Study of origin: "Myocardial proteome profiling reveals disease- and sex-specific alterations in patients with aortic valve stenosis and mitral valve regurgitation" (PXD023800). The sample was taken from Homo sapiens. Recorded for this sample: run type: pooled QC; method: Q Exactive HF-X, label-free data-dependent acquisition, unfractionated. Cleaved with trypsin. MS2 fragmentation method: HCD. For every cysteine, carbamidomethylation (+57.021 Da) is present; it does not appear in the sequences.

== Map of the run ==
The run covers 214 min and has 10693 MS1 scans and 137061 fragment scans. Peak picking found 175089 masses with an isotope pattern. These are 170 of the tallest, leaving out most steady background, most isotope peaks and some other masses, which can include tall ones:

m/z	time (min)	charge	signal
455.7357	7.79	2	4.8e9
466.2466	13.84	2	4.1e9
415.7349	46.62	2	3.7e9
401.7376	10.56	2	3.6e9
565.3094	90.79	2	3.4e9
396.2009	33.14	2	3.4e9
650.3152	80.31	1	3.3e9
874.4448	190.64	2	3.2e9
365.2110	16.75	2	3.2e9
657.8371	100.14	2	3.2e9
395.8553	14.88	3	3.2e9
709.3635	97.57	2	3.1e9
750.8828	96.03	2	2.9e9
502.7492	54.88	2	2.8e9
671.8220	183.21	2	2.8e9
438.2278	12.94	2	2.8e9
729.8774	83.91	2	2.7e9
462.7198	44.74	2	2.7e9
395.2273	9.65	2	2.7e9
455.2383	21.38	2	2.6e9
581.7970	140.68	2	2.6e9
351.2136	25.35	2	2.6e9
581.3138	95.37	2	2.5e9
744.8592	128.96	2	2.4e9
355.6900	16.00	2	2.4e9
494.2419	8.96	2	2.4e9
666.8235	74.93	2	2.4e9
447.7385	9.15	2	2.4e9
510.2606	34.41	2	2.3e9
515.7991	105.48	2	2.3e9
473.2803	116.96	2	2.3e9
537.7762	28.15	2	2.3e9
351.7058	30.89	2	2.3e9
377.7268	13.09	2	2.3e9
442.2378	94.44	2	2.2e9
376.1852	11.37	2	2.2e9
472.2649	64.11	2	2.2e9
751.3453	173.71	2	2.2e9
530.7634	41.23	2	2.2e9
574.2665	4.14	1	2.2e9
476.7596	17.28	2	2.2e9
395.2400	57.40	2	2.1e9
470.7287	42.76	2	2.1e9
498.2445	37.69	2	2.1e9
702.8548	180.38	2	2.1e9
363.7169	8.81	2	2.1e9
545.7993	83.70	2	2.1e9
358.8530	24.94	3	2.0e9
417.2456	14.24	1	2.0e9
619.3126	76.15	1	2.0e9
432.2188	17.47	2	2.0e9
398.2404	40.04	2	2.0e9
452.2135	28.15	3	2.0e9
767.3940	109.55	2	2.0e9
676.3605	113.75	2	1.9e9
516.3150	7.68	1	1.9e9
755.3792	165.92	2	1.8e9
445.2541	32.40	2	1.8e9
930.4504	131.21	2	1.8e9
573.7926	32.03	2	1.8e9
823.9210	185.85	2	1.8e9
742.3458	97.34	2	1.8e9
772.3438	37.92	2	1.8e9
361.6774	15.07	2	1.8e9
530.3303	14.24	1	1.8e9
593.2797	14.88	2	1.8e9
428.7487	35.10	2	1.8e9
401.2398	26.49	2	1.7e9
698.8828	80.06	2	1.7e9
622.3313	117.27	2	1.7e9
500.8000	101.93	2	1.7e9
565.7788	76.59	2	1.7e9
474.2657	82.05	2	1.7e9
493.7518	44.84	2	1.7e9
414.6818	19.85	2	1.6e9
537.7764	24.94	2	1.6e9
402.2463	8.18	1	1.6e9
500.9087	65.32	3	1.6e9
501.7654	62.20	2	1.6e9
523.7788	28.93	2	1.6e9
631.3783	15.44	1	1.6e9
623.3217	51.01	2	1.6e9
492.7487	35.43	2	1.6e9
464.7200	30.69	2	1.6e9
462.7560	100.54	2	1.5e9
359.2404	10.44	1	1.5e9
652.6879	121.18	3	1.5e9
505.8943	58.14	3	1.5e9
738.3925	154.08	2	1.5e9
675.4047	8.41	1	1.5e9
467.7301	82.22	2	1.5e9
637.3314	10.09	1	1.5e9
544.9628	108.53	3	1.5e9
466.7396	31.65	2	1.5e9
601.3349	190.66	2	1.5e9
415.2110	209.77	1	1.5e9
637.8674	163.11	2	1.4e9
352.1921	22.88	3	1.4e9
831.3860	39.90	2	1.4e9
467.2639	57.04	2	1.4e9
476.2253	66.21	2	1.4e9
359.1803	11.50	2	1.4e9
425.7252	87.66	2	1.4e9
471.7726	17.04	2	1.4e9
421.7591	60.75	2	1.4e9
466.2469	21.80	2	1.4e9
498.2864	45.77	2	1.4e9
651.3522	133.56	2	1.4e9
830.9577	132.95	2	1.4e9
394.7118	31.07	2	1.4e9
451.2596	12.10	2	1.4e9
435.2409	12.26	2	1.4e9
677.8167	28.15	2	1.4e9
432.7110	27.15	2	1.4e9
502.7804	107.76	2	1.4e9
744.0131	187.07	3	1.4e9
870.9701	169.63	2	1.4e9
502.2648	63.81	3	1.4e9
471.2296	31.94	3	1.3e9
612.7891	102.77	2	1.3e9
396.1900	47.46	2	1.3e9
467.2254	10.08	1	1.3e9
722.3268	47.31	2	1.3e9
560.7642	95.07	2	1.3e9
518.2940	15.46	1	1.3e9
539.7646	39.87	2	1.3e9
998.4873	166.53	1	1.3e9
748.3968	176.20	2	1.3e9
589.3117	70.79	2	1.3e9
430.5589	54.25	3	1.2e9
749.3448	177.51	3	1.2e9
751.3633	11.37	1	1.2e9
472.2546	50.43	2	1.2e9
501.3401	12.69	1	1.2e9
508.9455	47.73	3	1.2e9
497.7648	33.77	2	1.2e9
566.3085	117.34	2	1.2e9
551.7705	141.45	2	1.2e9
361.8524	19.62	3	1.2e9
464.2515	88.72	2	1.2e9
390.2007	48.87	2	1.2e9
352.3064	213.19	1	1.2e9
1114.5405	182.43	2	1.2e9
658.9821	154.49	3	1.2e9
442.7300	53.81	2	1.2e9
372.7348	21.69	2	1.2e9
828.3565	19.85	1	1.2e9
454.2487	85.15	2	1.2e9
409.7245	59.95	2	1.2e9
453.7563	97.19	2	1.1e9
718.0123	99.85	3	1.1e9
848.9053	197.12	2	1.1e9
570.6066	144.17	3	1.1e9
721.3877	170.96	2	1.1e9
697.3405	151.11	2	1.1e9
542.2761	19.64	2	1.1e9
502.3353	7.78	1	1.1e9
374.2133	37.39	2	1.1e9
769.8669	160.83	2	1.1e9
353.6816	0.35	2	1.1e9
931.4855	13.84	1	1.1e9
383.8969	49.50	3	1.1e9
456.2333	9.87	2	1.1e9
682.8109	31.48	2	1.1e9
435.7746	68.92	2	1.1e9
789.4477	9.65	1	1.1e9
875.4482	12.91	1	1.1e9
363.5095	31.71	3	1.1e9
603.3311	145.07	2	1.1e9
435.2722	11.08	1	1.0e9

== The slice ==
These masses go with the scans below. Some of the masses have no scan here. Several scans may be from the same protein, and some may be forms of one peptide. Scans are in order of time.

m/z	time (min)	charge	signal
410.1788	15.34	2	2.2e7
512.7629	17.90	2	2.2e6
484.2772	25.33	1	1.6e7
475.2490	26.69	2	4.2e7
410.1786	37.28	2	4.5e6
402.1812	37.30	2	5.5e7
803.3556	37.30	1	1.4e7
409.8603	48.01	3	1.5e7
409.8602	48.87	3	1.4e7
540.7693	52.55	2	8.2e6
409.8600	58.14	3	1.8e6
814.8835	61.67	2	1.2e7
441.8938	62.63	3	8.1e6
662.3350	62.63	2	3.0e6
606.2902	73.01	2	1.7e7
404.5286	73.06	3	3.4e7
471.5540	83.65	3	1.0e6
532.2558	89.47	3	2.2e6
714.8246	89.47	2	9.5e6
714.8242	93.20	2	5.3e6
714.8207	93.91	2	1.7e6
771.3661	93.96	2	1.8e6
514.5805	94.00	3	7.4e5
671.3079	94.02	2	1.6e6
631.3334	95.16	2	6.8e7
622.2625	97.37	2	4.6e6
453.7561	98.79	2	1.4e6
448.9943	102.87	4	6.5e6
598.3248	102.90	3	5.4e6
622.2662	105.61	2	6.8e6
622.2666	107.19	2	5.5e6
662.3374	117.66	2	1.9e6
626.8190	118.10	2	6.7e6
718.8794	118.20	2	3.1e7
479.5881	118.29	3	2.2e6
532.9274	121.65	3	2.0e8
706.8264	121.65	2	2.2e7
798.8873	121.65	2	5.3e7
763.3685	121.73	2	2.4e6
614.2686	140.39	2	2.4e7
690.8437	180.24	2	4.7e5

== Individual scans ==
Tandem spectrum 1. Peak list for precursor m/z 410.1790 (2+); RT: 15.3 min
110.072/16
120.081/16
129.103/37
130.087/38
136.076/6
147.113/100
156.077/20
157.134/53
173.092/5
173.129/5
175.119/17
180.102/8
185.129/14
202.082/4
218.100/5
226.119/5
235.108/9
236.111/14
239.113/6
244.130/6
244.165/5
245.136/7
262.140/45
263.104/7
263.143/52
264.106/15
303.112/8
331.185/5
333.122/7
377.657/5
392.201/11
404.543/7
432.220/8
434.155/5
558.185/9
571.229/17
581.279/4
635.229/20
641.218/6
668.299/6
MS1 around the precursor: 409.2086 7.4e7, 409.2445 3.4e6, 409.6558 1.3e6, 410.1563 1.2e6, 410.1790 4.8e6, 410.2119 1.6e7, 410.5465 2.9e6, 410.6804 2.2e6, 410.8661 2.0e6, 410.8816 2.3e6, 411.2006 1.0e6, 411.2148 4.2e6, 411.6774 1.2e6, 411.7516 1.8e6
Suggested sequence: ALSNMM(ox)H
Match confidence: 60%
From: Troponin T, cardiac muscle (TNNT2, P45379), if the peptide is right
Annotation:
156.077	y1
303.112	y2
434.155	y3
635.229	y5
185.129	b2
239.113	y2-CH4SO
571.229	y5-CH4SO
157.134	a2
244.165	a3
333.122	internal SNM
110.072	H immonium

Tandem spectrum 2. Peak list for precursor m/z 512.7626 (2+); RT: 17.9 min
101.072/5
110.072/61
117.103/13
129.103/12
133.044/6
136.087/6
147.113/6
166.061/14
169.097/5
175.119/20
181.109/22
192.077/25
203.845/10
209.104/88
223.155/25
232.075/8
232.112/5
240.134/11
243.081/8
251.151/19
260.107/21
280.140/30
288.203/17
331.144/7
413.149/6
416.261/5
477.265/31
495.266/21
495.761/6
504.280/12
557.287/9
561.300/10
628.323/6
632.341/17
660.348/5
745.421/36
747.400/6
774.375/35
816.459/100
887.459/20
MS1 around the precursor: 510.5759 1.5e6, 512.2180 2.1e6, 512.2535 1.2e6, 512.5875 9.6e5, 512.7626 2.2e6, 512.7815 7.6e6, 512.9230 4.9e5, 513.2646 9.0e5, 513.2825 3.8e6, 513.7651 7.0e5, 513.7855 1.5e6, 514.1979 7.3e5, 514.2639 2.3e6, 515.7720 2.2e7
Suggested sequence: HLNEDQLR
Match confidence: 98%
From: Troponin T, cardiac muscle (TNNT2, P45379)
Annotation:
175.119	y1
288.203	y2
416.261	y3
774.375	y6
887.459	y7
251.151	b2
223.155	a2
101.072	Q immonium
110.072	H immonium

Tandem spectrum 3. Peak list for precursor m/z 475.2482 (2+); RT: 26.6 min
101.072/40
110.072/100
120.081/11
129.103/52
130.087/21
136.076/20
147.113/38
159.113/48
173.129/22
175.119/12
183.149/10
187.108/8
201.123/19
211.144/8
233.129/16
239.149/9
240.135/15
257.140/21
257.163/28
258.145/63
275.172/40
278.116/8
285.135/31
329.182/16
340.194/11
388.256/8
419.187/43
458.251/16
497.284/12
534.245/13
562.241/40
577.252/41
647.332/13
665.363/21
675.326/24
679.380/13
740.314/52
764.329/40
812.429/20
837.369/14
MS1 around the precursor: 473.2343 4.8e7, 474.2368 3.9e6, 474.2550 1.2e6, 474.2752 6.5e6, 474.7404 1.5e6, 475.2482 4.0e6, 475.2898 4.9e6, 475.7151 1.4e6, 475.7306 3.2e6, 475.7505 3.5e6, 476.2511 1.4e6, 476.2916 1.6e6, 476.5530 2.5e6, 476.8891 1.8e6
Suggested sequence: HFGGYIQK
Match confidence: 99%
From: Troponin T, cardiac muscle (TNNT2, P45379)
Annotation:
147.113	y1
275.172	y2
388.256	y3
665.363	y6
812.429	y7
285.135	b2
562.241	b5
675.326	b6
129.103	y1-H2O
130.087	y1-NH3
257.163	y2-H2O
258.145	y2-NH3
257.140	a2
534.245	a5
647.332	a6
278.116	internal GGY
101.072	Q immonium
110.072	H immonium
120.081	F immonium
136.076	Y immonium

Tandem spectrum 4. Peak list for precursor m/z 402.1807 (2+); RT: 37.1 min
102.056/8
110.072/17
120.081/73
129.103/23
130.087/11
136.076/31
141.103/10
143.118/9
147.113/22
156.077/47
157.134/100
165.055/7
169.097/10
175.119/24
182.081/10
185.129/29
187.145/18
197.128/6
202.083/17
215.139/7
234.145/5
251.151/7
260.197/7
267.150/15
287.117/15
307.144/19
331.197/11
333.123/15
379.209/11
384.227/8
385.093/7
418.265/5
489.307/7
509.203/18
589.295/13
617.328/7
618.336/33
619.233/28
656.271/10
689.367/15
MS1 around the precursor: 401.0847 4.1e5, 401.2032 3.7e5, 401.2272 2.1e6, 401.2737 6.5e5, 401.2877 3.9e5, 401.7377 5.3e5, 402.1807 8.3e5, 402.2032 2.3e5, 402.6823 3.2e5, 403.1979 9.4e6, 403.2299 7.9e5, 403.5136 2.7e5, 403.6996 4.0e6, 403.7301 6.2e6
Suggested sequence: ALSNMMH
Match confidence: 85%
From: Troponin T, cardiac muscle (TNNT2, P45379)
Annotation:
156.077	y1
287.117	y2
619.233	y5
185.129	b2
157.134	a2
333.123	internal SNM
110.072	H immonium

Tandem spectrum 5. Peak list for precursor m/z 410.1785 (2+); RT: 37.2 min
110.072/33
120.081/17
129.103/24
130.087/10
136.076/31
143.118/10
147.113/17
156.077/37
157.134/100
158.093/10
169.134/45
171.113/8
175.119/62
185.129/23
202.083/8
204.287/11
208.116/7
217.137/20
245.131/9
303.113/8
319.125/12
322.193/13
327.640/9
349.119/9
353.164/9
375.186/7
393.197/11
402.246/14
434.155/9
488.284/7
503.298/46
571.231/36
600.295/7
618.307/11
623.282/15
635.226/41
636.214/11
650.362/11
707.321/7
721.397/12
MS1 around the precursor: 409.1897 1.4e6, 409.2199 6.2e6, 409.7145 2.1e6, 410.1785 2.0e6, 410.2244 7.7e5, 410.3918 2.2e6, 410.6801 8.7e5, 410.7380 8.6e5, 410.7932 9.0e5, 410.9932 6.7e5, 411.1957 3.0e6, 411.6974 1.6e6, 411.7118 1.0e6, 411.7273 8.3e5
Compared with scan 4, this peptide measures about 16.00 Da heavier. Recurring here: scan 4's b2 and y1. Moved by the same mass: that scan's y2 to 303.113, y5 to 635.226.
Suggested sequence: ALSNMM(ox)H
Match confidence: 90%
From: Troponin T, cardiac muscle (TNNT2, P45379)
Annotation:
156.077	y1
303.113	y2
434.155	y3
635.226	y5
185.129	b2
571.231	y5-CH4SO
157.134	a2
110.072	H immonium

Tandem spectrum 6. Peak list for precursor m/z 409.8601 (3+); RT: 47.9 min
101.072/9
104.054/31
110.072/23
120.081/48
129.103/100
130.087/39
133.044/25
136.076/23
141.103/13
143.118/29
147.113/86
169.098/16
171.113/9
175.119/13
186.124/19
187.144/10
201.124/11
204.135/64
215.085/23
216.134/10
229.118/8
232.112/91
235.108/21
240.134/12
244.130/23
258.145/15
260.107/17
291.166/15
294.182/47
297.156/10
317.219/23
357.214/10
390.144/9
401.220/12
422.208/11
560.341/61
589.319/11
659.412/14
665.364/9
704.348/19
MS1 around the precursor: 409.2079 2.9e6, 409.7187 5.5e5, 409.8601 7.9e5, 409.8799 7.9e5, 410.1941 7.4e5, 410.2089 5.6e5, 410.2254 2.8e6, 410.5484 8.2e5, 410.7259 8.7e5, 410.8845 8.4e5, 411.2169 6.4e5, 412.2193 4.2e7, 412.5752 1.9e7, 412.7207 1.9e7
Suggested sequence: MM(ox)HFGGYIQK
Match confidence: 40%
Competing matches: M(ox)MHFGGYIQK (15%)
The peaks do not settle the modification site.
From: Troponin T, cardiac muscle (TNNT2, P45379), if the peptide is right
Annotation, taking the likeliest candidate:
147.113	y1
665.364	y6
129.103	y1-H2O
130.087	y1-NH3
258.145	y2-NH3
215.085	b2-CH4SO
101.072	Q immonium
104.054	M immonium
110.072	H immonium
120.081	F immonium
136.076	Y immonium

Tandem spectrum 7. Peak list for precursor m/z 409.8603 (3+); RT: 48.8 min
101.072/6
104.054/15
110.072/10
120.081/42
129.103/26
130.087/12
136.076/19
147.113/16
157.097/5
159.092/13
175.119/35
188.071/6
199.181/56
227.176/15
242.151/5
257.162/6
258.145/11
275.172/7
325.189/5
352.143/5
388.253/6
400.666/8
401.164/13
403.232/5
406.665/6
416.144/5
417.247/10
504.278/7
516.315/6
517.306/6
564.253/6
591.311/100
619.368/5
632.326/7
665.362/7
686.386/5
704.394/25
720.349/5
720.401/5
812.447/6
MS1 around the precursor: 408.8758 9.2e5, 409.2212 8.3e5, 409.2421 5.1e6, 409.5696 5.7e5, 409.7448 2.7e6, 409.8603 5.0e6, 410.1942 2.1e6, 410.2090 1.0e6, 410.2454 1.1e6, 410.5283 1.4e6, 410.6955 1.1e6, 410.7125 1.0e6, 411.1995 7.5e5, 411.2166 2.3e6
Against scan 3, this peptide measures about 278.08 Da heavier. The peaks in common include scan 3's y1, y2, y3 and y6.
Suggested sequence: MM(ox)HFGGYIQK
Match confidence: 60%
Competing matches: M(ox)MHFGGYIQK (35%)
The peaks do not settle the modification site.
From: Troponin T, cardiac muscle (TNNT2, P45379)
Annotation, taking the likeliest candidate:
147.113	y1
275.172	y2
388.253	y3
665.362	y6
416.144	b3
129.103	y1-H2O
130.087	y1-NH3
257.162	y2-H2O
258.145	y2-NH3
591.311	y5-NH3
352.143	b3-CH4SO
242.151	internal IQ
101.072	Q immonium
104.054	M immonium
110.072	H immonium
120.081	F immonium
136.076	Y immonium

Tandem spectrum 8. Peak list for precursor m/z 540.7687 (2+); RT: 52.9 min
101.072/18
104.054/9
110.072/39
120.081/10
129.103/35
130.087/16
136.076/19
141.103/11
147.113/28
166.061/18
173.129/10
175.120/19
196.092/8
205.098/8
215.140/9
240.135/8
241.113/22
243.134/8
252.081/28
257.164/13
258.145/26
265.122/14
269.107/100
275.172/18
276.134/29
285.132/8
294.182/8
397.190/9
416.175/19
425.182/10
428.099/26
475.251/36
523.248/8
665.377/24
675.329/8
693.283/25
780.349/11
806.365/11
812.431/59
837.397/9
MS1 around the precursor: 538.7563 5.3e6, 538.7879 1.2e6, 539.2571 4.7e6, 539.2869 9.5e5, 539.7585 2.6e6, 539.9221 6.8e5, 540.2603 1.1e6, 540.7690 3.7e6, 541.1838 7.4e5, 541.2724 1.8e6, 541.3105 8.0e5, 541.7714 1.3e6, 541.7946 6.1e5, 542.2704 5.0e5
Against scan 3, this peptide measures about 131.04 Da heavier. Shared peaks include scan 3's y1, y2 and y7. Moved by the same mass: scan 3's b2 to 416.175 (b3 here), b5 to 693.283 (b6 here), b6 to 806.365 (b7 here).
Suggested sequence: MHFGGYIQK
Match confidence: 99%
From: Troponin T, cardiac muscle (TNNT2, P45379)
Annotation:
147.113	y1
275.172	y2
812.431	y7
475.251	y8²⁺
269.107	b2
416.175	b3
693.283	b6
806.365	b7
129.103	y1-H2O
130.087	y1-NH3
258.145	y2-NH3
241.113	a2
205.098	internal FG
425.182	internal FGGY
101.072	Q immonium
104.054	M immonium
110.072	H immonium
120.081	F immonium
136.076	Y immonium

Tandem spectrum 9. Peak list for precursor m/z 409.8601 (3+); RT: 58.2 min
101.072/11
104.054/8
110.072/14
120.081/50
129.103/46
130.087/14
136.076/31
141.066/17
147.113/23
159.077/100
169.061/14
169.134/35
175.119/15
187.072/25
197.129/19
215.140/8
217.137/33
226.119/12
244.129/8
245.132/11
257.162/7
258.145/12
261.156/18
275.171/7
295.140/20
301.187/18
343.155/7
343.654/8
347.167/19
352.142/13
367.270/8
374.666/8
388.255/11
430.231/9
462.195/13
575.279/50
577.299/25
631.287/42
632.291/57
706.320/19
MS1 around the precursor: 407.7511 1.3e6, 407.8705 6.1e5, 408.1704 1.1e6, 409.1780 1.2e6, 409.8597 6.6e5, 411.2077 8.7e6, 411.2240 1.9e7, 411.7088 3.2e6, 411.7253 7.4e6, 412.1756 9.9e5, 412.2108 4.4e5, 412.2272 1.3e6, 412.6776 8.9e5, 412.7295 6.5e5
Suggested sequence: MM(ox)HFGGYIQK
Match confidence: 50%
Competing matches: M(ox)MHFGGYIQK (20%)
The peaks do not settle the modification site.
From: Troponin T, cardiac muscle (TNNT2, P45379), if the peptide is right
Annotation, taking the likeliest candidate:
147.113	y1
275.171	y2
388.255	y3
129.103	y1-H2O
130.087	y1-NH3
257.162	y2-H2O
258.145	y2-NH3
352.142	b3-CH4SO
101.072	Q immonium
104.054	M immonium
110.072	H immonium
120.081	F immonium
136.076	Y immonium

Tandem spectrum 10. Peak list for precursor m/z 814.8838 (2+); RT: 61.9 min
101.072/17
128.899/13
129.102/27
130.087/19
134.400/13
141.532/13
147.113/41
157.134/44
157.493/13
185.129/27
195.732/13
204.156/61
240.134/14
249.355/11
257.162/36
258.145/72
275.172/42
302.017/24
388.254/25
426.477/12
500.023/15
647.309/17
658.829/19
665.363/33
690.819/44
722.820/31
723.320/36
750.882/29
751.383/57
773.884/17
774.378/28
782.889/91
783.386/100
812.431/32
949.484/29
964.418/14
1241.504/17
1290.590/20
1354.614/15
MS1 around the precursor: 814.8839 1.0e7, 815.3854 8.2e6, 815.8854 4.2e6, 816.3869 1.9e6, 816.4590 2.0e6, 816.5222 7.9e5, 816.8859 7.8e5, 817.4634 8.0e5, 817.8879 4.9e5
Compared with scan 8, the neutral mass is about 548.23 Da heavier. Shared peaks include scan 8's y1, y2 and y7. Shifted by that mass: scan 8's b3 to 964.418 (b8 here), b6 to 1241.504 (b11 here), b7 to 1354.614 (b12 here).
Suggested sequence: ALSNM(ox)M(ox)HFGGYIQK
Match confidence: 99%
From: Troponin T, cardiac muscle (TNNT2, P45379)
Annotation:
147.113	y1
275.172	y2
388.254	y3
665.363	y6
812.431	y7
949.484	y8
722.820	y12²⁺
185.129	b2
964.418	b8
1241.504	b11
1354.614	b12
129.102	y1-H2O
130.087	y1-NH3
257.162	y2-H2O
258.145	y2-NH3
690.819	y12-CH4SO²⁺
1290.590	b12-CH4SO
157.134	a2
782.889	prec-CH4SO²⁺
101.072	Q immonium
723.320	y12²⁺ isotope
783.386	prec-CH4SO²⁺ isotope

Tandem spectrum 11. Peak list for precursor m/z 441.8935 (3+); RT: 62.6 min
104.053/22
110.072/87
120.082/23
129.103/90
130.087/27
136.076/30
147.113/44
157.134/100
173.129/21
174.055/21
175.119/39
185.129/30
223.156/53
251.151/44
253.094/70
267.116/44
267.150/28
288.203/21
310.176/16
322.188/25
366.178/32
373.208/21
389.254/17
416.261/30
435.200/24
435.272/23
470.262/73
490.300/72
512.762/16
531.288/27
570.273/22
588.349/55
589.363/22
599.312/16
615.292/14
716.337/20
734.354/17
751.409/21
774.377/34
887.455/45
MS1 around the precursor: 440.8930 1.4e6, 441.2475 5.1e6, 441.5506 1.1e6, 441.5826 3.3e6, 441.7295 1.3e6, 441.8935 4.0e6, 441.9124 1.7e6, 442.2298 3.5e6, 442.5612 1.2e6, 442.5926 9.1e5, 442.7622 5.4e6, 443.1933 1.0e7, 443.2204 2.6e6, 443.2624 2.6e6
Relative to scan 2, the neutral mass is about 299.15 Da heavier. The peaks in common include that scan's y1, y2, y3, y6 and y7.
Suggested sequence: AIDHLNEDQLR
Match confidence: 99%
From: Troponin T, cardiac muscle (TNNT2, P45379)
Annotation:
175.119	y1
288.203	y2
416.261	y3
531.288	y4
774.377	y6
887.455	y7
512.762	y8²⁺
570.273	y9²⁺
185.129	b2
157.134	a2
366.178	internal IDH
110.072	H immonium

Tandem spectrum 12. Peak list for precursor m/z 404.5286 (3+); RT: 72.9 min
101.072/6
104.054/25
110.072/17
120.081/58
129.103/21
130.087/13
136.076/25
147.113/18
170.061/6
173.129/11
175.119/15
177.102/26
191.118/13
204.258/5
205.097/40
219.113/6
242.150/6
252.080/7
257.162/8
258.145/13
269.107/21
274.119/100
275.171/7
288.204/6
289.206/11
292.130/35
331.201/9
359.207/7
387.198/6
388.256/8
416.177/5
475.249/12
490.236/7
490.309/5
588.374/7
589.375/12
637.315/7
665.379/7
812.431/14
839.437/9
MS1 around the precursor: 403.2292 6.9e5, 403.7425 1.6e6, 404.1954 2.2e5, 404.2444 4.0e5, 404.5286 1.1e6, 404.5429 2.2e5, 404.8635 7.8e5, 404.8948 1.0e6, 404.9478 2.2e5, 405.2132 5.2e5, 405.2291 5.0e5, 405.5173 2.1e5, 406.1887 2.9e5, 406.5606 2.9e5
Against scan 8, this peptide measures about 131.04 Da heavier. The peaks in common include scan 8's y1, y2, y7 and y8²⁺.
Suggested sequence: MMHFGGYIQK
Match confidence: 99%
From: Troponin T, cardiac muscle (TNNT2, P45379)
Annotation:
147.113	y1
275.171	y2
388.256	y3
812.431	y7
475.249	y8²⁺
129.103	y1-H2O
130.087	y1-NH3
257.162	y2-H2O
258.145	y2-NH3
416.177	internal MHF
101.072	Q immonium
104.054	M immonium
110.072	H immonium
120.081	F immonium
136.076	Y immonium

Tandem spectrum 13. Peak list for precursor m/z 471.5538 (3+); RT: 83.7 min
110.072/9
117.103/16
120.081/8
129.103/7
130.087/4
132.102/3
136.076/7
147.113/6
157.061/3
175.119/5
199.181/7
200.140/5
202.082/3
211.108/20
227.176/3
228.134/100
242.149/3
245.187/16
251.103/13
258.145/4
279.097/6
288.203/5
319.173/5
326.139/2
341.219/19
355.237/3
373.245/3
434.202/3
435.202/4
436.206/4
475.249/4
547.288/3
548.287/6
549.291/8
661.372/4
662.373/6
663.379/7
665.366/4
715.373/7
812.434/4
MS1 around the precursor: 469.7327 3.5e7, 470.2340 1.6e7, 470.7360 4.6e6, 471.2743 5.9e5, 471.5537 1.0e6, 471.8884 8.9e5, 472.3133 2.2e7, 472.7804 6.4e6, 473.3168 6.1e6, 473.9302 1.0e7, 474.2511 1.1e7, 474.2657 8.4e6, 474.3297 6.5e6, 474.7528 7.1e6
Compared with scan 12, the neutral mass is about 201.08 Da heavier. Shared peaks include scan 12's y1, y7 and y8²⁺.
Suggested sequence: SNMMHFGGYIQK
Match confidence: 90%
From: Troponin T, cardiac muscle (TNNT2, P45379)
Annotation:
147.113	y1
665.366	y6
812.434	y7
475.249	y8²⁺
202.082	b2
129.103	y1-H2O
130.087	y1-NH3
258.145	y2-NH3
110.072	H immonium
120.081	F immonium
136.076	Y immonium

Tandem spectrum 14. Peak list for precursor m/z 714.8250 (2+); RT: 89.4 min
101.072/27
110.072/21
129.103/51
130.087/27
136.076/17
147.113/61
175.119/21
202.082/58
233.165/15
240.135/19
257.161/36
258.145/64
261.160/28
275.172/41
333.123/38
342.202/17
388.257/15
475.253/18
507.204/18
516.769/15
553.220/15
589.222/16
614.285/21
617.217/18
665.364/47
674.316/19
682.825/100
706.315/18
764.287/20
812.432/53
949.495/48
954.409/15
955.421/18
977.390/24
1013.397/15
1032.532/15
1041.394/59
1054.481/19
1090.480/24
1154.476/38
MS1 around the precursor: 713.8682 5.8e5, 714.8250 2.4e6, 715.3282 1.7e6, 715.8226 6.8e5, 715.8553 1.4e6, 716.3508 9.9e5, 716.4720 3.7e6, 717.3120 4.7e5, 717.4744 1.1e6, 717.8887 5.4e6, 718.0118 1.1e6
Relative to scan 13, the neutral mass is about 16.00 Da heavier. Shared peaks include that scan's b2, y1, y6, y7 and y8²⁺.
Suggested sequence: SNMM(ox)HFGGYIQK
Match confidence: 98%
From: Troponin T, cardiac muscle (TNNT2, P45379)
Annotation:
147.113	y1
275.172	y2
388.257	y3
665.364	y6
812.432	y7
949.495	y8
475.253	y8²⁺
614.285	y10²⁺
202.082	b2
333.123	b3
617.217	b5
764.287	b6
1041.394	b9
1154.476	b10
129.103	y1-H2O
130.087	y1-NH3
257.161	y2-H2O
258.145	y2-NH3
1032.532	y9-CH4SO
553.220	b5-CH4SO
977.390	b9-CH4SO
1090.480	b10-CH4SO
589.222	a5
1013.397	a9
682.825	prec-CH4SO²⁺
706.315	prec-NH3²⁺
101.072	Q immonium
110.072	H immonium
136.076	Y immonium

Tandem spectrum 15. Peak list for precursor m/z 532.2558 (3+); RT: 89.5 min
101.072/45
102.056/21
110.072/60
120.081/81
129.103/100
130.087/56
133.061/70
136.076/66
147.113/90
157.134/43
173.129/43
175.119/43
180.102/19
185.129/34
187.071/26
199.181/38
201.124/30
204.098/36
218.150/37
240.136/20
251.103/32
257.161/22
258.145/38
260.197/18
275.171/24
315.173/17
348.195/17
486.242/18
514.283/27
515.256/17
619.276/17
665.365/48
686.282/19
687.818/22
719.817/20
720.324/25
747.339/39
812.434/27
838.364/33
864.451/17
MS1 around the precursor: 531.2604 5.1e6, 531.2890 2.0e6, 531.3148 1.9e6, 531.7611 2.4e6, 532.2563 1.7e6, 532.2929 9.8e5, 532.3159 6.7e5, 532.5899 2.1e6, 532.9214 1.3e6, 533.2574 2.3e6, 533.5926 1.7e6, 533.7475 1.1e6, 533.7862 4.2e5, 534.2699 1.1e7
Suggested sequence: ALS(-h2o)NM(ox)MHFGGYIQK
Match confidence: 20%
Competing matches: ALS(-h2o)NMM(ox)HFGGYIQK (20%)
The peaks do not settle the modification site.
From: Troponin T, cardiac muscle (TNNT2, P45379), if the peptide is right
Annotation, taking the likeliest candidate:
147.113	y1
275.171	y2
665.365	y6
812.434	y7
185.129	b2
129.103	y1-H2O
130.087	y1-NH3
257.161	y2-H2O
258.145	y2-NH3
157.134	a2
101.072	Q immonium
110.072	H immonium
120.081	F immonium
136.076	Y immonium

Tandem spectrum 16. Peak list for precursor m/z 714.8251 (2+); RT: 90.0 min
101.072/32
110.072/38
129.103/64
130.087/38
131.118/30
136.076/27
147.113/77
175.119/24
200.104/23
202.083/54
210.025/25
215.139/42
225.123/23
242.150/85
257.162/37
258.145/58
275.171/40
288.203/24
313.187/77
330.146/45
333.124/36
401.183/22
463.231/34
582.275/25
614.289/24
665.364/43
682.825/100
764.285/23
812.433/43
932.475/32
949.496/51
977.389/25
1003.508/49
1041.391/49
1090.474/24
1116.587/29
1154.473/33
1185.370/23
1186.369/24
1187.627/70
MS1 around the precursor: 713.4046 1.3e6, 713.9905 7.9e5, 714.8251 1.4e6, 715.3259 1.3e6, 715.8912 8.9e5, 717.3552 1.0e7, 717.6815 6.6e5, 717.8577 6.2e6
The same precursor as scan 14. Shared peaks include scan 14's b9, b10, y1, y2, y6, y7, y8 and y10²⁺.
Suggested sequence: SNMM(ox)HFGGYIQK
Match confidence: 95%
From: Troponin T, cardiac muscle (TNNT2, P45379)
Annotation:
147.113	y1
275.171	y2
665.364	y6
812.433	y7
949.496	y8
614.289	y10²⁺
202.083	b2
333.124	b3
764.285	b6
1041.391	b9
1154.473	b10
129.103	y1-H2O
130.087	y1-NH3
257.162	y2-H2O
258.145	y2-NH3
932.475	y8-NH3
977.389	b9-CH4SO
1090.474	b10-CH4SO
682.825	prec-CH4SO²⁺
242.150	internal IQ
101.072	Q immonium
110.072	H immonium
136.076	Y immonium

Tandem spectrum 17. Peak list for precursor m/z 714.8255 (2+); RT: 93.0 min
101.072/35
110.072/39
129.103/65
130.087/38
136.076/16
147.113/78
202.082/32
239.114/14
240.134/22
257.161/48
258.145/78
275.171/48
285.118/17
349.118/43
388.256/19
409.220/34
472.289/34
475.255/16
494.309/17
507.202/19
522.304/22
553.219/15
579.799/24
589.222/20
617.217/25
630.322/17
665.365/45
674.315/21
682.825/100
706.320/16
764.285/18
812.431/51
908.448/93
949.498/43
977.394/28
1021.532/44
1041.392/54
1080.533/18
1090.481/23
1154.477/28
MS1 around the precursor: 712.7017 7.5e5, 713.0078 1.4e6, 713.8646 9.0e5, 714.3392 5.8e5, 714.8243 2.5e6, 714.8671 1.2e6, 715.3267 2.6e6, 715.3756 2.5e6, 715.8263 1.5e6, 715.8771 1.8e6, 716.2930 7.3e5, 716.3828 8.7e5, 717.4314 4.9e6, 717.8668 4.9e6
The same precursor as scan 16, but 3 min later. A modification may sit on another residue here, which would move the fragments between the two sites. Recurring here: that scan's b6, b9, b10, y1, y2, y6, y7 and y8.
Suggested sequence: SNM(ox)MHFGGYIQK
Match confidence: 99%
From: Troponin T, cardiac muscle (TNNT2, P45379)
Annotation:
147.113	y1
275.171	y2
388.256	y3
665.365	y6
812.431	y7
949.498	y8
1080.533	y9
202.082	b2
349.118	b3
617.217	b5
764.285	b6
1041.392	b9
1154.477	b10
129.103	y1-H2O
130.087	y1-NH3
257.161	y2-H2O
258.145	y2-NH3
285.118	b3-CH4SO
553.219	b5-CH4SO
977.394	b9-CH4SO
1090.481	b10-CH4SO
589.222	a5
682.825	prec-CH4SO²⁺
101.072	Q immonium
110.072	H immonium
136.076	Y immonium

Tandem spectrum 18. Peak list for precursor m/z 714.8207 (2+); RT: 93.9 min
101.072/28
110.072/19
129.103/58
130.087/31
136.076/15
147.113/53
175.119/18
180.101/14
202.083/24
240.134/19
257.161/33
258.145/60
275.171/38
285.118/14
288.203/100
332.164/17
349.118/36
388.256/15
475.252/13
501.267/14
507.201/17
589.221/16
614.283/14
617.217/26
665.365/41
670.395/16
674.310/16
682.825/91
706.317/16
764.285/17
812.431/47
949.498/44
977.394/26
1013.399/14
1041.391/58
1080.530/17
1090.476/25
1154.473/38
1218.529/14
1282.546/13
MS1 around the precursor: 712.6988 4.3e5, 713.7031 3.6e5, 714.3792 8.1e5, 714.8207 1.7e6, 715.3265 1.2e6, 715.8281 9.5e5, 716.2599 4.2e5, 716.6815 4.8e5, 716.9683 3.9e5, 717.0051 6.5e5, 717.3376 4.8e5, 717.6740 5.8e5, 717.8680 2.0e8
Same precursor as scan 14, but 5 min later. A modification may sit on another residue here, which would move the fragments between the two sites. The peaks in common include that scan's y1, y2, y3, y6, y7, y8, y8²⁺ and y10²⁺.
Suggested sequence: SNM(ox)MHFGGYIQK
Match confidence: 99%
From: Troponin T, cardiac muscle (TNNT2, P45379)
Annotation:
147.113	y1
275.171	y2
388.256	y3
665.365	y6
812.431	y7
949.498	y8
475.252	y8²⁺
1080.530	y9
614.283	y10²⁺
202.083	b2
349.118	b3
617.217	b5
764.285	b6
1041.391	b9
1154.473	b10
1282.546	b11
129.103	y1-H2O
130.087	y1-NH3
257.161	y2-H2O
258.145	y2-NH3
285.118	b3-CH4SO
977.394	b9-CH4SO
1090.476	b10-CH4SO
1218.529	b11-CH4SO
589.221	a5
1013.399	a9
682.825	prec-CH4SO²⁺
706.317	prec-NH3²⁺
101.072	Q immonium
110.072	H immonium
136.076	Y immonium

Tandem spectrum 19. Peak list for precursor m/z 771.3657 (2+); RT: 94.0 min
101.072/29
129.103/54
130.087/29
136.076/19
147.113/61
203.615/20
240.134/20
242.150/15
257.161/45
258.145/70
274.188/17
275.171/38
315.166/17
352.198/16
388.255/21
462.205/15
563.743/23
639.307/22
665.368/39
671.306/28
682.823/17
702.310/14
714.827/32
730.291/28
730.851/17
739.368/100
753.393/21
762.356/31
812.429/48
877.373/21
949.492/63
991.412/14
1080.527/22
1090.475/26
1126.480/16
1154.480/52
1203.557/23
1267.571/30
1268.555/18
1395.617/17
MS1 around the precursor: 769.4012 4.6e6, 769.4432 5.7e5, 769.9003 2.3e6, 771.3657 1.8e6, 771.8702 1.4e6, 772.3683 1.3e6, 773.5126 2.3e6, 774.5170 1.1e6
Compared with scan 10, the neutral mass is about 87.04 Da lighter. The peaks in common include that scan's y1, y2, y3, y6, y7 and y8. Shifted by that mass: that scan's b8 to 877.373 (b7 here), b11 to 1154.480 (b10 here), b12 to 1267.571 (b11 here).
Suggested sequence: LSNM(ox)MHFGGYIQK
Match confidence: 99%
From: Troponin T, cardiac muscle (TNNT2, P45379)
Annotation:
147.113	y1
275.171	y2
388.255	y3
665.368	y6
812.429	y7
949.492	y8
1080.527	y9
671.306	y11²⁺
714.827	y12²⁺
315.166	b3
462.205	b4
730.291	b6
877.373	b7
991.412	b9
1154.480	b10
1267.571	b11
1395.617	b12
129.103	y1-H2O
130.087	y1-NH3
257.161	y2-H2O
258.145	y2-NH3
639.307	y11-CH4SO²⁺
682.823	y12-CH4SO²⁺
1090.475	b10-CH4SO
1203.557	b11-CH4SO
702.310	a6
1126.480	a10
739.368	prec-CH4SO²⁺
762.356	prec-H2O²⁺
242.150	internal IQ
101.072	Q immonium
136.076	Y immonium

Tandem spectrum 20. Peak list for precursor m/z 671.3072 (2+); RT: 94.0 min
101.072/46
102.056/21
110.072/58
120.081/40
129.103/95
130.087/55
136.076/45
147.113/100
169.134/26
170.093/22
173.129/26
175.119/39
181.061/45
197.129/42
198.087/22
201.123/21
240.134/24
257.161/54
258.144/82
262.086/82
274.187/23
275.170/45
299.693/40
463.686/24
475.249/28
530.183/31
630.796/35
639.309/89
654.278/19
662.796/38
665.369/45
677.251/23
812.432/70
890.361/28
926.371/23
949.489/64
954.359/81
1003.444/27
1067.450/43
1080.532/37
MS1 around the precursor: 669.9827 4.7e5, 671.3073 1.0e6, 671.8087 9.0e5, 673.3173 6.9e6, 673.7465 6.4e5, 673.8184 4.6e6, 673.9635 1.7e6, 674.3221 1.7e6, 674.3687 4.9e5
Against scan 18, the neutral mass is about 87.03 Da lighter. Recurring here: that scan's y1, y2, y6, y7, y8, y8²⁺ and y9. Shifted by that mass: scan 18's b3 to 262.086 (b2 here), b5 to 530.183 (b4 here), b6 to 677.251 (b5 here), b9 to 954.359 (b8 here), b10 to 1067.450 (b9 here).
Suggested sequence: NM(ox)MHFGGYIQK
Match confidence: 99%
From: Troponin T, cardiac muscle (TNNT2, P45379)
Annotation:
147.113	y1
275.170	y2
665.369	y6
812.432	y7
949.489	y8
475.249	y8²⁺
1080.532	y9
262.086	b2
530.183	b4
677.251	b5
954.359	b8
1067.450	b9
129.103	y1-H2O
130.087	y1-NH3
257.161	y2-H2O
258.144	y2-NH3
198.087	b2-CH4SO
890.361	b8-CH4SO
1003.444	b9-CH4SO
926.371	a8
639.309	prec-CH4SO²⁺
662.796	prec-NH3²⁺
101.072	Q immonium
110.072	H immonium
120.081	F immonium
136.076	Y immonium

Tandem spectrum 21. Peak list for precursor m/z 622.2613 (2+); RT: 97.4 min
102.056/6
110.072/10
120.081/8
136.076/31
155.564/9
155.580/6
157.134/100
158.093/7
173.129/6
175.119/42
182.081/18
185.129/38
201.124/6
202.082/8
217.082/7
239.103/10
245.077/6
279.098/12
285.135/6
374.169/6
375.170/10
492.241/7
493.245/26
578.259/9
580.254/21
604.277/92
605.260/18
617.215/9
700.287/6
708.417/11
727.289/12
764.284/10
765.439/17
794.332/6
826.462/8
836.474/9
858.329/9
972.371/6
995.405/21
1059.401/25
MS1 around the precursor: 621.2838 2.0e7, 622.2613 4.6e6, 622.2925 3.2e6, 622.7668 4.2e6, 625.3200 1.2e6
Against scan 5, the neutral mass is about 424.17 Da heavier. Recurring here: scan 5's b2. Shifted by that mass: scan 5's y1 to 580.254 (y5 here), y2 to 727.289 (y6 here), y3 to 858.329 (y7 here), y5 to 1059.401 (y9 here).
Suggested sequence: ALSNMM(ox)HFGGY
Match confidence: 85%
From: Troponin T, cardiac muscle (TNNT2, P45379)
Annotation:
182.081	y1
239.103	y2
580.254	y5
727.289	y6
858.329	y7
972.371	y8
1059.401	y9
185.129	b2
794.332	y7-CH4SO
995.405	y9-CH4SO
157.134	a2
173.129	internal LS-CO
201.124	internal LS
202.082	internal SN
285.135	internal HF
110.072	H immonium
120.081	F immonium
136.076	Y immonium

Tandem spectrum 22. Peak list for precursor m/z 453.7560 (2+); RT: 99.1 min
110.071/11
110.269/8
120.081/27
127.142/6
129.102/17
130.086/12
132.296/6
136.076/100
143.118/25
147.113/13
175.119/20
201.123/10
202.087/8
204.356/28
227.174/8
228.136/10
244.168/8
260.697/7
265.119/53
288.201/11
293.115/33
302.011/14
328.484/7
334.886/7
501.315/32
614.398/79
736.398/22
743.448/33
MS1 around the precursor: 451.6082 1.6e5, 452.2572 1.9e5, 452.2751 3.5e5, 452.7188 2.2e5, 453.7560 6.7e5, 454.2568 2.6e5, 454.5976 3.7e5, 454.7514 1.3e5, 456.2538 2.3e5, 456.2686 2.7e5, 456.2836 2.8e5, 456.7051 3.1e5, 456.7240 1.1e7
Suggested sequence: YEINVLR
Match confidence: 99%
From: Troponin T, cardiac muscle (TNNT2, P45379) (or a close relative)
Annotation:
175.119	y1
288.201	y2
501.315	y4
614.398	y5
743.448	y6
293.115	b2
265.119	a2
228.136	internal IN
136.076	Y immonium

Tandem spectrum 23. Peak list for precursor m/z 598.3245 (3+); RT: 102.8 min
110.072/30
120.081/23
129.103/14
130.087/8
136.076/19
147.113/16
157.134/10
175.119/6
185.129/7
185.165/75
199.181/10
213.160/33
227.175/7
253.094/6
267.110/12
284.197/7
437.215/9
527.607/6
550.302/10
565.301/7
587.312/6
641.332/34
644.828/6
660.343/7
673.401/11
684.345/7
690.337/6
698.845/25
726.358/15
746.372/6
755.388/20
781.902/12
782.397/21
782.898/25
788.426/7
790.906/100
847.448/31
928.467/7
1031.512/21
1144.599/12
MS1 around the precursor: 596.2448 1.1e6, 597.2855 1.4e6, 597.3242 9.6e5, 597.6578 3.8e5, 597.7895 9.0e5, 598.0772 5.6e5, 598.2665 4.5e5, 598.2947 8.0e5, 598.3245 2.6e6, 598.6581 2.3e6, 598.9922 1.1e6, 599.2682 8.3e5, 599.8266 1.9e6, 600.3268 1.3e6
Suggested sequence: VLAIDHLNEDQLREK
Match confidence: 99%
From: Troponin T, cardiac muscle (TNNT2, P45379)
Annotation:
147.113	y1
673.401	y5
788.426	y6
1031.512	y8
1144.599	y9
641.332	y10²⁺
698.845	y11²⁺
755.388	y12²⁺
790.906	y13²⁺
527.607	y13³⁺
847.448	y14²⁺
565.301	y14³⁺
213.160	b2
284.197	b3
129.103	y1-H2O
130.087	y1-NH3
690.337	y11-NH3²⁺
781.902	y13-H2O²⁺
782.397	y13-NH3²⁺
185.165	a2
157.134	internal LA-CO
185.129	internal LA
253.094	internal DH
437.215	internal AIDH
110.072	H immonium
782.898	y13-NH3²⁺ isotope

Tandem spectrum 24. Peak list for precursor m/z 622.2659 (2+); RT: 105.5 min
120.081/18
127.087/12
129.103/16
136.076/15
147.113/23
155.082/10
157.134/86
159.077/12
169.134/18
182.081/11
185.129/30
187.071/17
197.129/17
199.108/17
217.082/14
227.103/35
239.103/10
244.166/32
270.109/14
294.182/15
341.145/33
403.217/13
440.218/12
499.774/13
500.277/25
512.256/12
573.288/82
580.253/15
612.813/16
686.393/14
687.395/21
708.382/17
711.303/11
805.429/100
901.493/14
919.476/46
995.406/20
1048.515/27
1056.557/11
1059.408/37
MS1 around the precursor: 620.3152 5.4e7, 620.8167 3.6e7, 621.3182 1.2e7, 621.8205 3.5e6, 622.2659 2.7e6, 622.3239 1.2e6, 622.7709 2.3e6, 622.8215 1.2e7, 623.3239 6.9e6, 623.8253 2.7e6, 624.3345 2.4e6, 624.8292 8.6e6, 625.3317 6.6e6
The same precursor as scan 21, but 8 min later. A modification may sit on another residue here, which would move the fragments between the two sites. Recurring here: that scan's b2, y1, y2, y5 and y9.
Suggested sequence: ALSNM(ox)MHFGGY
Match confidence: 75%
Competing matches: ALSNMM(ox)HFGGY (10%)
The peaks do not settle the modification site.
From: Troponin T, cardiac muscle (TNNT2, P45379)
Annotation, taking the likeliest candidate:
182.081	y1
239.103	y2
580.253	y5
1059.408	y9
185.129	b2
995.406	y9-CH4SO
157.134	a2
244.166	a3
120.081	F immonium
136.076	Y immonium

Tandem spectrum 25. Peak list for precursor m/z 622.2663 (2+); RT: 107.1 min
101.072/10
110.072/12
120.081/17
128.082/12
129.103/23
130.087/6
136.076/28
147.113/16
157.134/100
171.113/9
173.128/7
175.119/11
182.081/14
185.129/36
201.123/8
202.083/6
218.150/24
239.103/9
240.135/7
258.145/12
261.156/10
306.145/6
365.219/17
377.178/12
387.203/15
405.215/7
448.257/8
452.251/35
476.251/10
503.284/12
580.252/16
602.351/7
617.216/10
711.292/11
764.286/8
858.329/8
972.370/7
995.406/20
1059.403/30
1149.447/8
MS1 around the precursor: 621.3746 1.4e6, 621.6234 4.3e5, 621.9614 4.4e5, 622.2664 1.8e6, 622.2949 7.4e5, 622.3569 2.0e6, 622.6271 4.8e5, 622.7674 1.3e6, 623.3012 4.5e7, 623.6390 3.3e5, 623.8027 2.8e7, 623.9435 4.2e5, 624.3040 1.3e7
The same precursor as scan 21, but 10 min later. A modification may sit on another residue here, which would move the fragments between the two sites. The peaks in common include scan 21's b2, y1, y2, y5, y7, y8 and y9.
Suggested sequence: ALSNM(ox)MHFGGY
Match confidence: 90%
Competing matches: ALSNMM(ox)HFGGY (5%)
The peaks do not settle the modification site.
From: Troponin T, cardiac muscle (TNNT2, P45379)
Annotation, taking the likeliest candidate:
182.081	y1
239.103	y2
580.252	y5
711.292	y6
858.329	y7
972.370	y8
1059.403	y9
185.129	b2
995.406	y9-CH4SO
157.134	a2
173.128	internal LS-CO
201.123	internal LS
202.083	internal SN
110.072	H immonium
120.081	F immonium
136.076	Y immonium

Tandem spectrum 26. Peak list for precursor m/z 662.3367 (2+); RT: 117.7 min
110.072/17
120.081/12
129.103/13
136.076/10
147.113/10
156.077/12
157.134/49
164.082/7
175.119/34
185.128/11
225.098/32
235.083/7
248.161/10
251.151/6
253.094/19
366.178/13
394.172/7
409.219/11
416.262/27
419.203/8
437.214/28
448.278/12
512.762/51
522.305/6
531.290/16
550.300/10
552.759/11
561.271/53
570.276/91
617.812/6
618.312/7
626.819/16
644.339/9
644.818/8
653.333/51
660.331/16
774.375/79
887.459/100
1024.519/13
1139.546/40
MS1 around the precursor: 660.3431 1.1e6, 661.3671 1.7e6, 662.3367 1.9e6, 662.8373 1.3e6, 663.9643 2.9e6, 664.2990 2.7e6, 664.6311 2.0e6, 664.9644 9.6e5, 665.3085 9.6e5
Same neutral mass as scan 11, at another charge, but 55 min later. The peaks in common include scan 11's b2, y1, y3, y4, y6, y7, y8²⁺ and y9²⁺.
Suggested sequence: AIDHLNEDQLR
Match confidence: 99%
From: Troponin T, cardiac muscle (TNNT2, P45379)
Annotation:
175.119	y1
416.262	y3
531.290	y4
660.331	y5
774.375	y6
887.459	y7
1024.519	y8
512.762	y8²⁺
1139.546	y9
570.276	y9²⁺
626.819	y10²⁺
185.128	b2
437.214	b4
550.300	b5
561.271	y9-H2O²⁺
617.812	y10-H2O²⁺
419.203	b4-H2O
157.134	a2
409.219	a4
522.305	a5
653.333	prec-H2O²⁺
225.098	internal DH-CO
251.151	internal HL
253.094	internal DH
366.178	internal IDH
110.072	H immonium
618.312	y10-H2O²⁺ isotope

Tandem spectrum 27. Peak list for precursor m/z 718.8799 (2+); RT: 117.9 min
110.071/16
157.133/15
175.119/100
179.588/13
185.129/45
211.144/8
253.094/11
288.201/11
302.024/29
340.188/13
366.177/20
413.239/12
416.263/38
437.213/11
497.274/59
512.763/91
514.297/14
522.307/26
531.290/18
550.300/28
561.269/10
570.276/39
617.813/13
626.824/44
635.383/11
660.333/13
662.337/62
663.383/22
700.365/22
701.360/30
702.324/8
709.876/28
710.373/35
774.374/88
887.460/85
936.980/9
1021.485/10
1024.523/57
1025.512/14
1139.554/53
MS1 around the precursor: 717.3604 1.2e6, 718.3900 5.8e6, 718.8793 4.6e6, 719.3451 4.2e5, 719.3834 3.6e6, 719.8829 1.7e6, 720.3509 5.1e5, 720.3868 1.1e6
Relative to scan 26, this peptide measures about 113.09 Da heavier. The peaks in common include scan 26's y5, y6, y7, y8, y8²⁺, y9, y9²⁺ and y10²⁺. Moved by the same mass: that scan's b4 to 550.300 (b5 here), b5 to 663.383 (b6 here).
Suggested sequence: LAIDHLNEDQLR
Match confidence: 99%
From: Troponin T, cardiac muscle (TNNT2, P45379)
Annotation:
175.119	y1
288.201	y2
416.263	y3
531.290	y4
660.333	y5
774.374	y6
887.460	y7
1024.523	y8
512.763	y8²⁺
1139.554	y9
570.276	y9²⁺
626.824	y10²⁺
662.337	y11²⁺
185.129	b2
413.239	b4
550.300	b5
663.383	b6
1021.485	b9
561.269	y9-H2O²⁺
617.813	y10-H2O²⁺
157.133	a2
522.307	a5
709.876	prec-H2O²⁺
710.373	prec-NH3²⁺
253.094	internal DH
366.177	internal IDH
437.213	internal AIDH
110.071	H immonium

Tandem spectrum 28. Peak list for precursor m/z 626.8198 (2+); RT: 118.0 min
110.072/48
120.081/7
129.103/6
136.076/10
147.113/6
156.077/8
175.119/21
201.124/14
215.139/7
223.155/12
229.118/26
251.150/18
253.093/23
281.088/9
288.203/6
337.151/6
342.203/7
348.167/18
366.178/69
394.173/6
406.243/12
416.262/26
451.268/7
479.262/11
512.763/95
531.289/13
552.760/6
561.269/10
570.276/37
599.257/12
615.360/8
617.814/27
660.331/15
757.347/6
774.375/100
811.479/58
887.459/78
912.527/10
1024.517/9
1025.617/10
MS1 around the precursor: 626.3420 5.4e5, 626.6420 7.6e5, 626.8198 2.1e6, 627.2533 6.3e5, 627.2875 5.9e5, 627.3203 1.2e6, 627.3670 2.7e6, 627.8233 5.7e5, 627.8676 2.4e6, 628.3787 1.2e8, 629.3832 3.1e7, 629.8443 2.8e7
Against scan 11, the neutral mass is about 71.03 Da lighter. Recurring here: that scan's y1, y2, y3, y4, y6, y7, y8²⁺ and y9²⁺.
Suggested sequence: IDHLNEDQLR
Match confidence: 99%
From: Troponin T, cardiac muscle (TNNT2, P45379)
Annotation:
175.119	y1
288.203	y2
416.262	y3
531.289	y4
660.331	y5
774.375	y6
887.459	y7
1024.517	y8
512.763	y8²⁺
570.276	y9²⁺
229.118	b2
366.178	b3
479.262	b4
757.347	y6-NH3
561.269	y9-H2O²⁺
348.167	b3-H2O
201.124	a2
451.268	a4
617.814	prec-H2O²⁺
223.155	internal HL-CO
251.150	internal HL
253.093	internal DH
110.072	H immonium

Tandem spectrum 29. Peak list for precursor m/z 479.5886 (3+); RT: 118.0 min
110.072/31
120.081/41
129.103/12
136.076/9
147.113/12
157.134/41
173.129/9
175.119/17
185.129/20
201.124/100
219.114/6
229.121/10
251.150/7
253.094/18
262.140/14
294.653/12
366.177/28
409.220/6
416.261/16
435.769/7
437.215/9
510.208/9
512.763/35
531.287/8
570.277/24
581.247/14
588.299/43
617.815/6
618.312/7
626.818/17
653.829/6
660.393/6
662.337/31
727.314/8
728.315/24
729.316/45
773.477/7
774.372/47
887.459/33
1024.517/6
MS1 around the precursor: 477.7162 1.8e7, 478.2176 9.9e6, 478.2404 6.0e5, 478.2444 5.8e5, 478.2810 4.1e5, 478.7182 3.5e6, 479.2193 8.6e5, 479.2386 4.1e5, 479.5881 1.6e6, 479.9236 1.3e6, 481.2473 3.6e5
The same neutral mass as scan 27, at another charge and at about the same time. The peaks in common include that scan's y4, y6, y7, y8, y8²⁺, y9²⁺, y10²⁺ and y11²⁺.
Suggested sequence: LAIDHLNEDQLR
Match confidence: 99%
From: Troponin T, cardiac muscle (TNNT2, P45379)
Annotation:
175.119	y1
416.261	y3
531.287	y4
774.372	y6
887.459	y7
1024.517	y8
512.763	y8²⁺
570.277	y9²⁺
626.818	y10²⁺
662.337	y11²⁺
185.129	b2
617.815	y10-H2O²⁺
653.829	y11-NH3²⁺
157.134	a2
251.150	internal HL
253.094	internal DH
366.177	internal IDH
437.215	internal AIDH
110.072	H immonium
618.312	y10-H2O²⁺ isotope

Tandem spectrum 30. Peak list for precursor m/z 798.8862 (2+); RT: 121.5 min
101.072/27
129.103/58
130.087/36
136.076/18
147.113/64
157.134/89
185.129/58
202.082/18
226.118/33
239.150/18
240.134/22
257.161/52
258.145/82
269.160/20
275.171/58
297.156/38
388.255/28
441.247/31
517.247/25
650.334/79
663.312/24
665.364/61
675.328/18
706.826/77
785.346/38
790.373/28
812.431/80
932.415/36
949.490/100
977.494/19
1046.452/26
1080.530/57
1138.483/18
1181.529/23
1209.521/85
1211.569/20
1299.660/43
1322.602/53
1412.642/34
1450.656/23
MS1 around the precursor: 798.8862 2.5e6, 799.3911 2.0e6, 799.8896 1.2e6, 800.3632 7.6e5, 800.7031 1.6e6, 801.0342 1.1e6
Relative to scan 10, this peptide measures about 32.00 Da lighter. Recurring here: that scan's b2, y1, y2, y3, y6, y7 and y8. Shifted by that mass, divided by the ion's charge: that scan's b8 to 932.415, b11 to 1209.521, b12 to 1322.602, y12²⁺ to 706.826.
Suggested sequence: ALSNMMHFGGYIQK
Match confidence: 99%
From: Troponin T, cardiac muscle (TNNT2, P45379)
Annotation:
147.113	y1
275.171	y2
388.255	y3
665.364	y6
812.431	y7
949.490	y8
1080.530	y9
1211.569	y10
663.312	y11²⁺
1412.642	y12
706.826	y12²⁺
185.129	b2
517.247	b5
785.346	b7
932.415	b8
1046.452	b10
1209.521	b11
1322.602	b12
1450.656	b13
129.103	y1-H2O
130.087	y1-NH3
257.161	y2-H2O
258.145	y2-NH3
157.134	a2
1181.529	a11
790.373	prec-NH3²⁺
202.082	internal SN
101.072	Q immonium
136.076	Y immonium

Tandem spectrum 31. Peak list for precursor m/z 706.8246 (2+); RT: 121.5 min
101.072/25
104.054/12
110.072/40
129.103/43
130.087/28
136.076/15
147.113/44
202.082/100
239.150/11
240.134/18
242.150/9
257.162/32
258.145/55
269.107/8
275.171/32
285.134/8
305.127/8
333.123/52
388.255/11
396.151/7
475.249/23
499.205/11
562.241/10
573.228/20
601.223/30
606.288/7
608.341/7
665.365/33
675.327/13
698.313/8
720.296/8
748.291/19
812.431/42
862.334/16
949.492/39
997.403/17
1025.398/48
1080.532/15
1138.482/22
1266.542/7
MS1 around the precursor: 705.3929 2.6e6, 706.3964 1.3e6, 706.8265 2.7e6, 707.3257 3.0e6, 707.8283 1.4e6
Same neutral mass as scan 13, in a different charge state, but 38 min later. Recurring here: that scan's b2, y1, y6, y7 and y8²⁺.
Suggested sequence: SNMMHFGGYIQK
Match confidence: 99%
From: Troponin T, cardiac muscle (TNNT2, P45379)
Annotation:
147.113	y1
275.171	y2
388.255	y3
608.341	y5
665.365	y6
812.431	y7
949.492	y8
475.249	y8²⁺
1080.532	y9
606.288	y10²⁺
202.082	b2
333.123	b3
601.223	b5
748.291	b6
862.334	b8
1025.398	b9
1138.482	b10
1266.542	b11
129.103	y1-H2O
130.087	y1-NH3
257.162	y2-H2O
258.145	y2-NH3
305.127	a3
573.228	a5
720.296	a6
997.403	a9
698.313	prec-NH3²⁺
242.150	internal IQ
269.107	internal MH
285.134	internal HF
101.072	Q immonium
104.054	M immonium
110.072	H immonium
136.076	Y immonium

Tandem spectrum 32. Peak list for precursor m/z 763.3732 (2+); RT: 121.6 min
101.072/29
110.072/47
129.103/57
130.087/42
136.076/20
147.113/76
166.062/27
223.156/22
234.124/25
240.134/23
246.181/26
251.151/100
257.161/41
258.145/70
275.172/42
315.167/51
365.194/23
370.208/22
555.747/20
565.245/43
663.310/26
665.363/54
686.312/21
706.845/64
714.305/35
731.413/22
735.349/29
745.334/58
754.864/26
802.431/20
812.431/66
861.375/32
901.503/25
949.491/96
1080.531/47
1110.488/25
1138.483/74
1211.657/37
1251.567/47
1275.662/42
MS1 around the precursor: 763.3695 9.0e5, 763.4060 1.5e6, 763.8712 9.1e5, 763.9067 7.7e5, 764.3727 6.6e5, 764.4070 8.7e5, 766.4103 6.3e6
Relative to scan 19, the neutral mass is about 15.98 Da lighter. Shared peaks include that scan's b3, y1, y2, y6, y7, y8 and y9. Shifted by that mass, divided by the ion's charge: that scan's b6 to 714.305, b7 to 861.375, b10 to 1138.483, b11 to 1251.567, y11²⁺ to 663.310.
Suggested sequence: LSNMMHFGGYIQK
Match confidence: 99%
From: Troponin T, cardiac muscle (TNNT2, P45379)
Annotation:
147.113	y1
275.172	y2
665.363	y6
812.431	y7
949.491	y8
1080.531	y9
663.310	y11²⁺
315.167	b3
714.305	b6
861.375	b7
1138.483	b10
1251.567	b11
129.103	y1-H2O
130.087	y1-NH3
257.161	y2-H2O
258.145	y2-NH3
686.312	a6
1110.488	a10
101.072	Q immonium
110.072	H immonium
136.076	Y immonium

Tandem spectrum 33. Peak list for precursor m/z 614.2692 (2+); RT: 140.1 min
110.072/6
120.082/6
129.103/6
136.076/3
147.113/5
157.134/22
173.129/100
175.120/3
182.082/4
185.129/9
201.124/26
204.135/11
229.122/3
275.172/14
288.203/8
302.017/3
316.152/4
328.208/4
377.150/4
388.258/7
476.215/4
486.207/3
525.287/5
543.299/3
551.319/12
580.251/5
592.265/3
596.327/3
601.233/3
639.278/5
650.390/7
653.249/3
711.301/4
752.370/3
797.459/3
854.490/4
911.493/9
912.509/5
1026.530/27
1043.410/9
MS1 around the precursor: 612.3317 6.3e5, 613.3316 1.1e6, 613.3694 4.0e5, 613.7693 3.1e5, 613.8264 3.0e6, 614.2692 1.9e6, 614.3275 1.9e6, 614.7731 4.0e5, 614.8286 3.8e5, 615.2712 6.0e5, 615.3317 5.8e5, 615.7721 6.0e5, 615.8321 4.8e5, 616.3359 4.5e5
Against scan 21, the neutral mass is about 15.98 Da lighter. The peaks in common include that scan's b2, y1 and y5. Shifted by that mass: that scan's y6 to 711.301, y9 to 1043.410.
Suggested sequence: ALSNMMHFGGY
Match confidence: 75%
From: Troponin T, cardiac muscle (TNNT2, P45379), if the peptide is right
Annotation:
182.082	y1
580.251	y5
711.301	y6
1043.410	y9
185.129	b2
486.207	b9-H2O²⁺
157.134	a2
110.072	H immonium
120.082	F immonium
136.076	Y immonium

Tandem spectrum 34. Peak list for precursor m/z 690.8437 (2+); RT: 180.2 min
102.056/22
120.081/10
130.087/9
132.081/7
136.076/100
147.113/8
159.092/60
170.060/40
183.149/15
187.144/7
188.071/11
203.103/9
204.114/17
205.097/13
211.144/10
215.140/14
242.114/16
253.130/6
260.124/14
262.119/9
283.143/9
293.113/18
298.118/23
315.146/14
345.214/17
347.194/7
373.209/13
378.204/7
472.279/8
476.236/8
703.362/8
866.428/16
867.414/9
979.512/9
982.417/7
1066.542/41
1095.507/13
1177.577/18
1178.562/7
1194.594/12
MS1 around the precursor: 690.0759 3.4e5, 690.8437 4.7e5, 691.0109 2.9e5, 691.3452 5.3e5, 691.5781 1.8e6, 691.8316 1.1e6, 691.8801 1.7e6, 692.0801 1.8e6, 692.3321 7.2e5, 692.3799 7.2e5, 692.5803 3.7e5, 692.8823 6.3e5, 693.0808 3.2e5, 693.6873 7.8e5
Suggested sequence: WQSIYNLEAEK
Match confidence: 99%
From: Troponin T, cardiac muscle (TNNT2, P45379)
Annotation:
147.113	y1
347.194	y3
476.236	y4
703.362	y6
866.428	y7
979.512	y8
1066.542	y9
1194.594	y10
315.146	b2
130.087	y1-NH3
1177.577	y10-NH3
298.118	b2-NH3
102.056	E immonium
136.076	Y immonium
159.092	W immonium

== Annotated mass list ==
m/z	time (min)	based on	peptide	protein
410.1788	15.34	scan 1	ALSNMM(ox)H (uncertain)	TNNT2, if the peptide is right
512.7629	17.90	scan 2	HLNEDQLR	TNNT2
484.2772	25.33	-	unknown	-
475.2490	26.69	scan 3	HFGGYIQK	TNNT2
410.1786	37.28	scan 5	ALSNMM(ox)H	TNNT2
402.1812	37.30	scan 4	ALSNMMH	TNNT2
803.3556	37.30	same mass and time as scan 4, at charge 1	ALSNMMH	TNNT2
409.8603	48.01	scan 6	MM(ox)HFGGYIQK (only a guess)	TNNT2, if the peptide is right
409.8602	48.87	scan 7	MM(ox)HFGGYIQK (site uncertain)	TNNT2
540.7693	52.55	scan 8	MHFGGYIQK	TNNT2
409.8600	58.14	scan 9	MM(ox)HFGGYIQK (only a guess)	TNNT2, if the peptide is right
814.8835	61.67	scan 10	ALSNM(ox)M(ox)HFGGYIQK	TNNT2
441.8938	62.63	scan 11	AIDHLNEDQLR	TNNT2
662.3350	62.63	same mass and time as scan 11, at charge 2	AIDHLNEDQLR	TNNT2
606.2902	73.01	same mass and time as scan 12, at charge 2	MMHFGGYIQK	TNNT2
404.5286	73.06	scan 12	MMHFGGYIQK	TNNT2
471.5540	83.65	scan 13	SNMMHFGGYIQK	TNNT2
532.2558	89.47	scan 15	ALS(-h2o)NM(ox)MHFGGYIQK (only a guess)	TNNT2, if the peptide is right
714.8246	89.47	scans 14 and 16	SNMM(ox)HFGGYIQK	TNNT2
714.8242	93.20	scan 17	SNM(ox)MHFGGYIQK	TNNT2
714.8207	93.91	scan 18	SNM(ox)MHFGGYIQK	TNNT2
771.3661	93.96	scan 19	LSNM(ox)MHFGGYIQK	TNNT2
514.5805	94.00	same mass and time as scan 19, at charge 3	LSNM(ox)MHFGGYIQK	TNNT2
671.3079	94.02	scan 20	NM(ox)MHFGGYIQK	TNNT2
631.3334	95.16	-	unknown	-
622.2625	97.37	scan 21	ALSNMM(ox)HFGGY	TNNT2
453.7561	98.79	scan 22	YEINVLR	TNNT2 (or a close relative)
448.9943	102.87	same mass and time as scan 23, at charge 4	VLAIDHLNEDQLREK	TNNT2
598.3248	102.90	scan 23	VLAIDHLNEDQLREK	TNNT2
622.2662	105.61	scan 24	ALSNM(ox)MHFGGY (site uncertain)	TNNT2
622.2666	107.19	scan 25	ALSNM(ox)MHFGGY (site uncertain)	TNNT2
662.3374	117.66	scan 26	AIDHLNEDQLR	TNNT2
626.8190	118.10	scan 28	IDHLNEDQLR	TNNT2
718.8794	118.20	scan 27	LAIDHLNEDQLR	TNNT2
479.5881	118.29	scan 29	LAIDHLNEDQLR	TNNT2
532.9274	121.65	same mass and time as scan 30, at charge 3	ALSNMMHFGGYIQK	TNNT2
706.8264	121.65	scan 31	SNMMHFGGYIQK	TNNT2
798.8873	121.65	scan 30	ALSNMMHFGGYIQK	TNNT2
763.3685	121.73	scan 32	LSNMMHFGGYIQK	TNNT2
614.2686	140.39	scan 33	ALSNMMHFGGY (uncertain)	TNNT2, if the peptide is right
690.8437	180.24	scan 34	WQSIYNLEAEK	TNNT2

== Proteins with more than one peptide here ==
- Scans 2, 3, 4, 5, 7, 8, 10, 11, 12, 13, 14, 16, 17, 18, 19, 20, 21, 22, 23, 24, 25, 26, 27, 28, 29, 30, 31, 32 and 34: 16 peptides of Troponin T, cardiac muscle (TNNT2, P45379). These scans cover residues 187-200, 228-242, 247-257 and 269-275 of its 298 residues. 1 of the peptides could also come from a close relative. Scans 1, 6, 9, 15 and 33 may belong here too.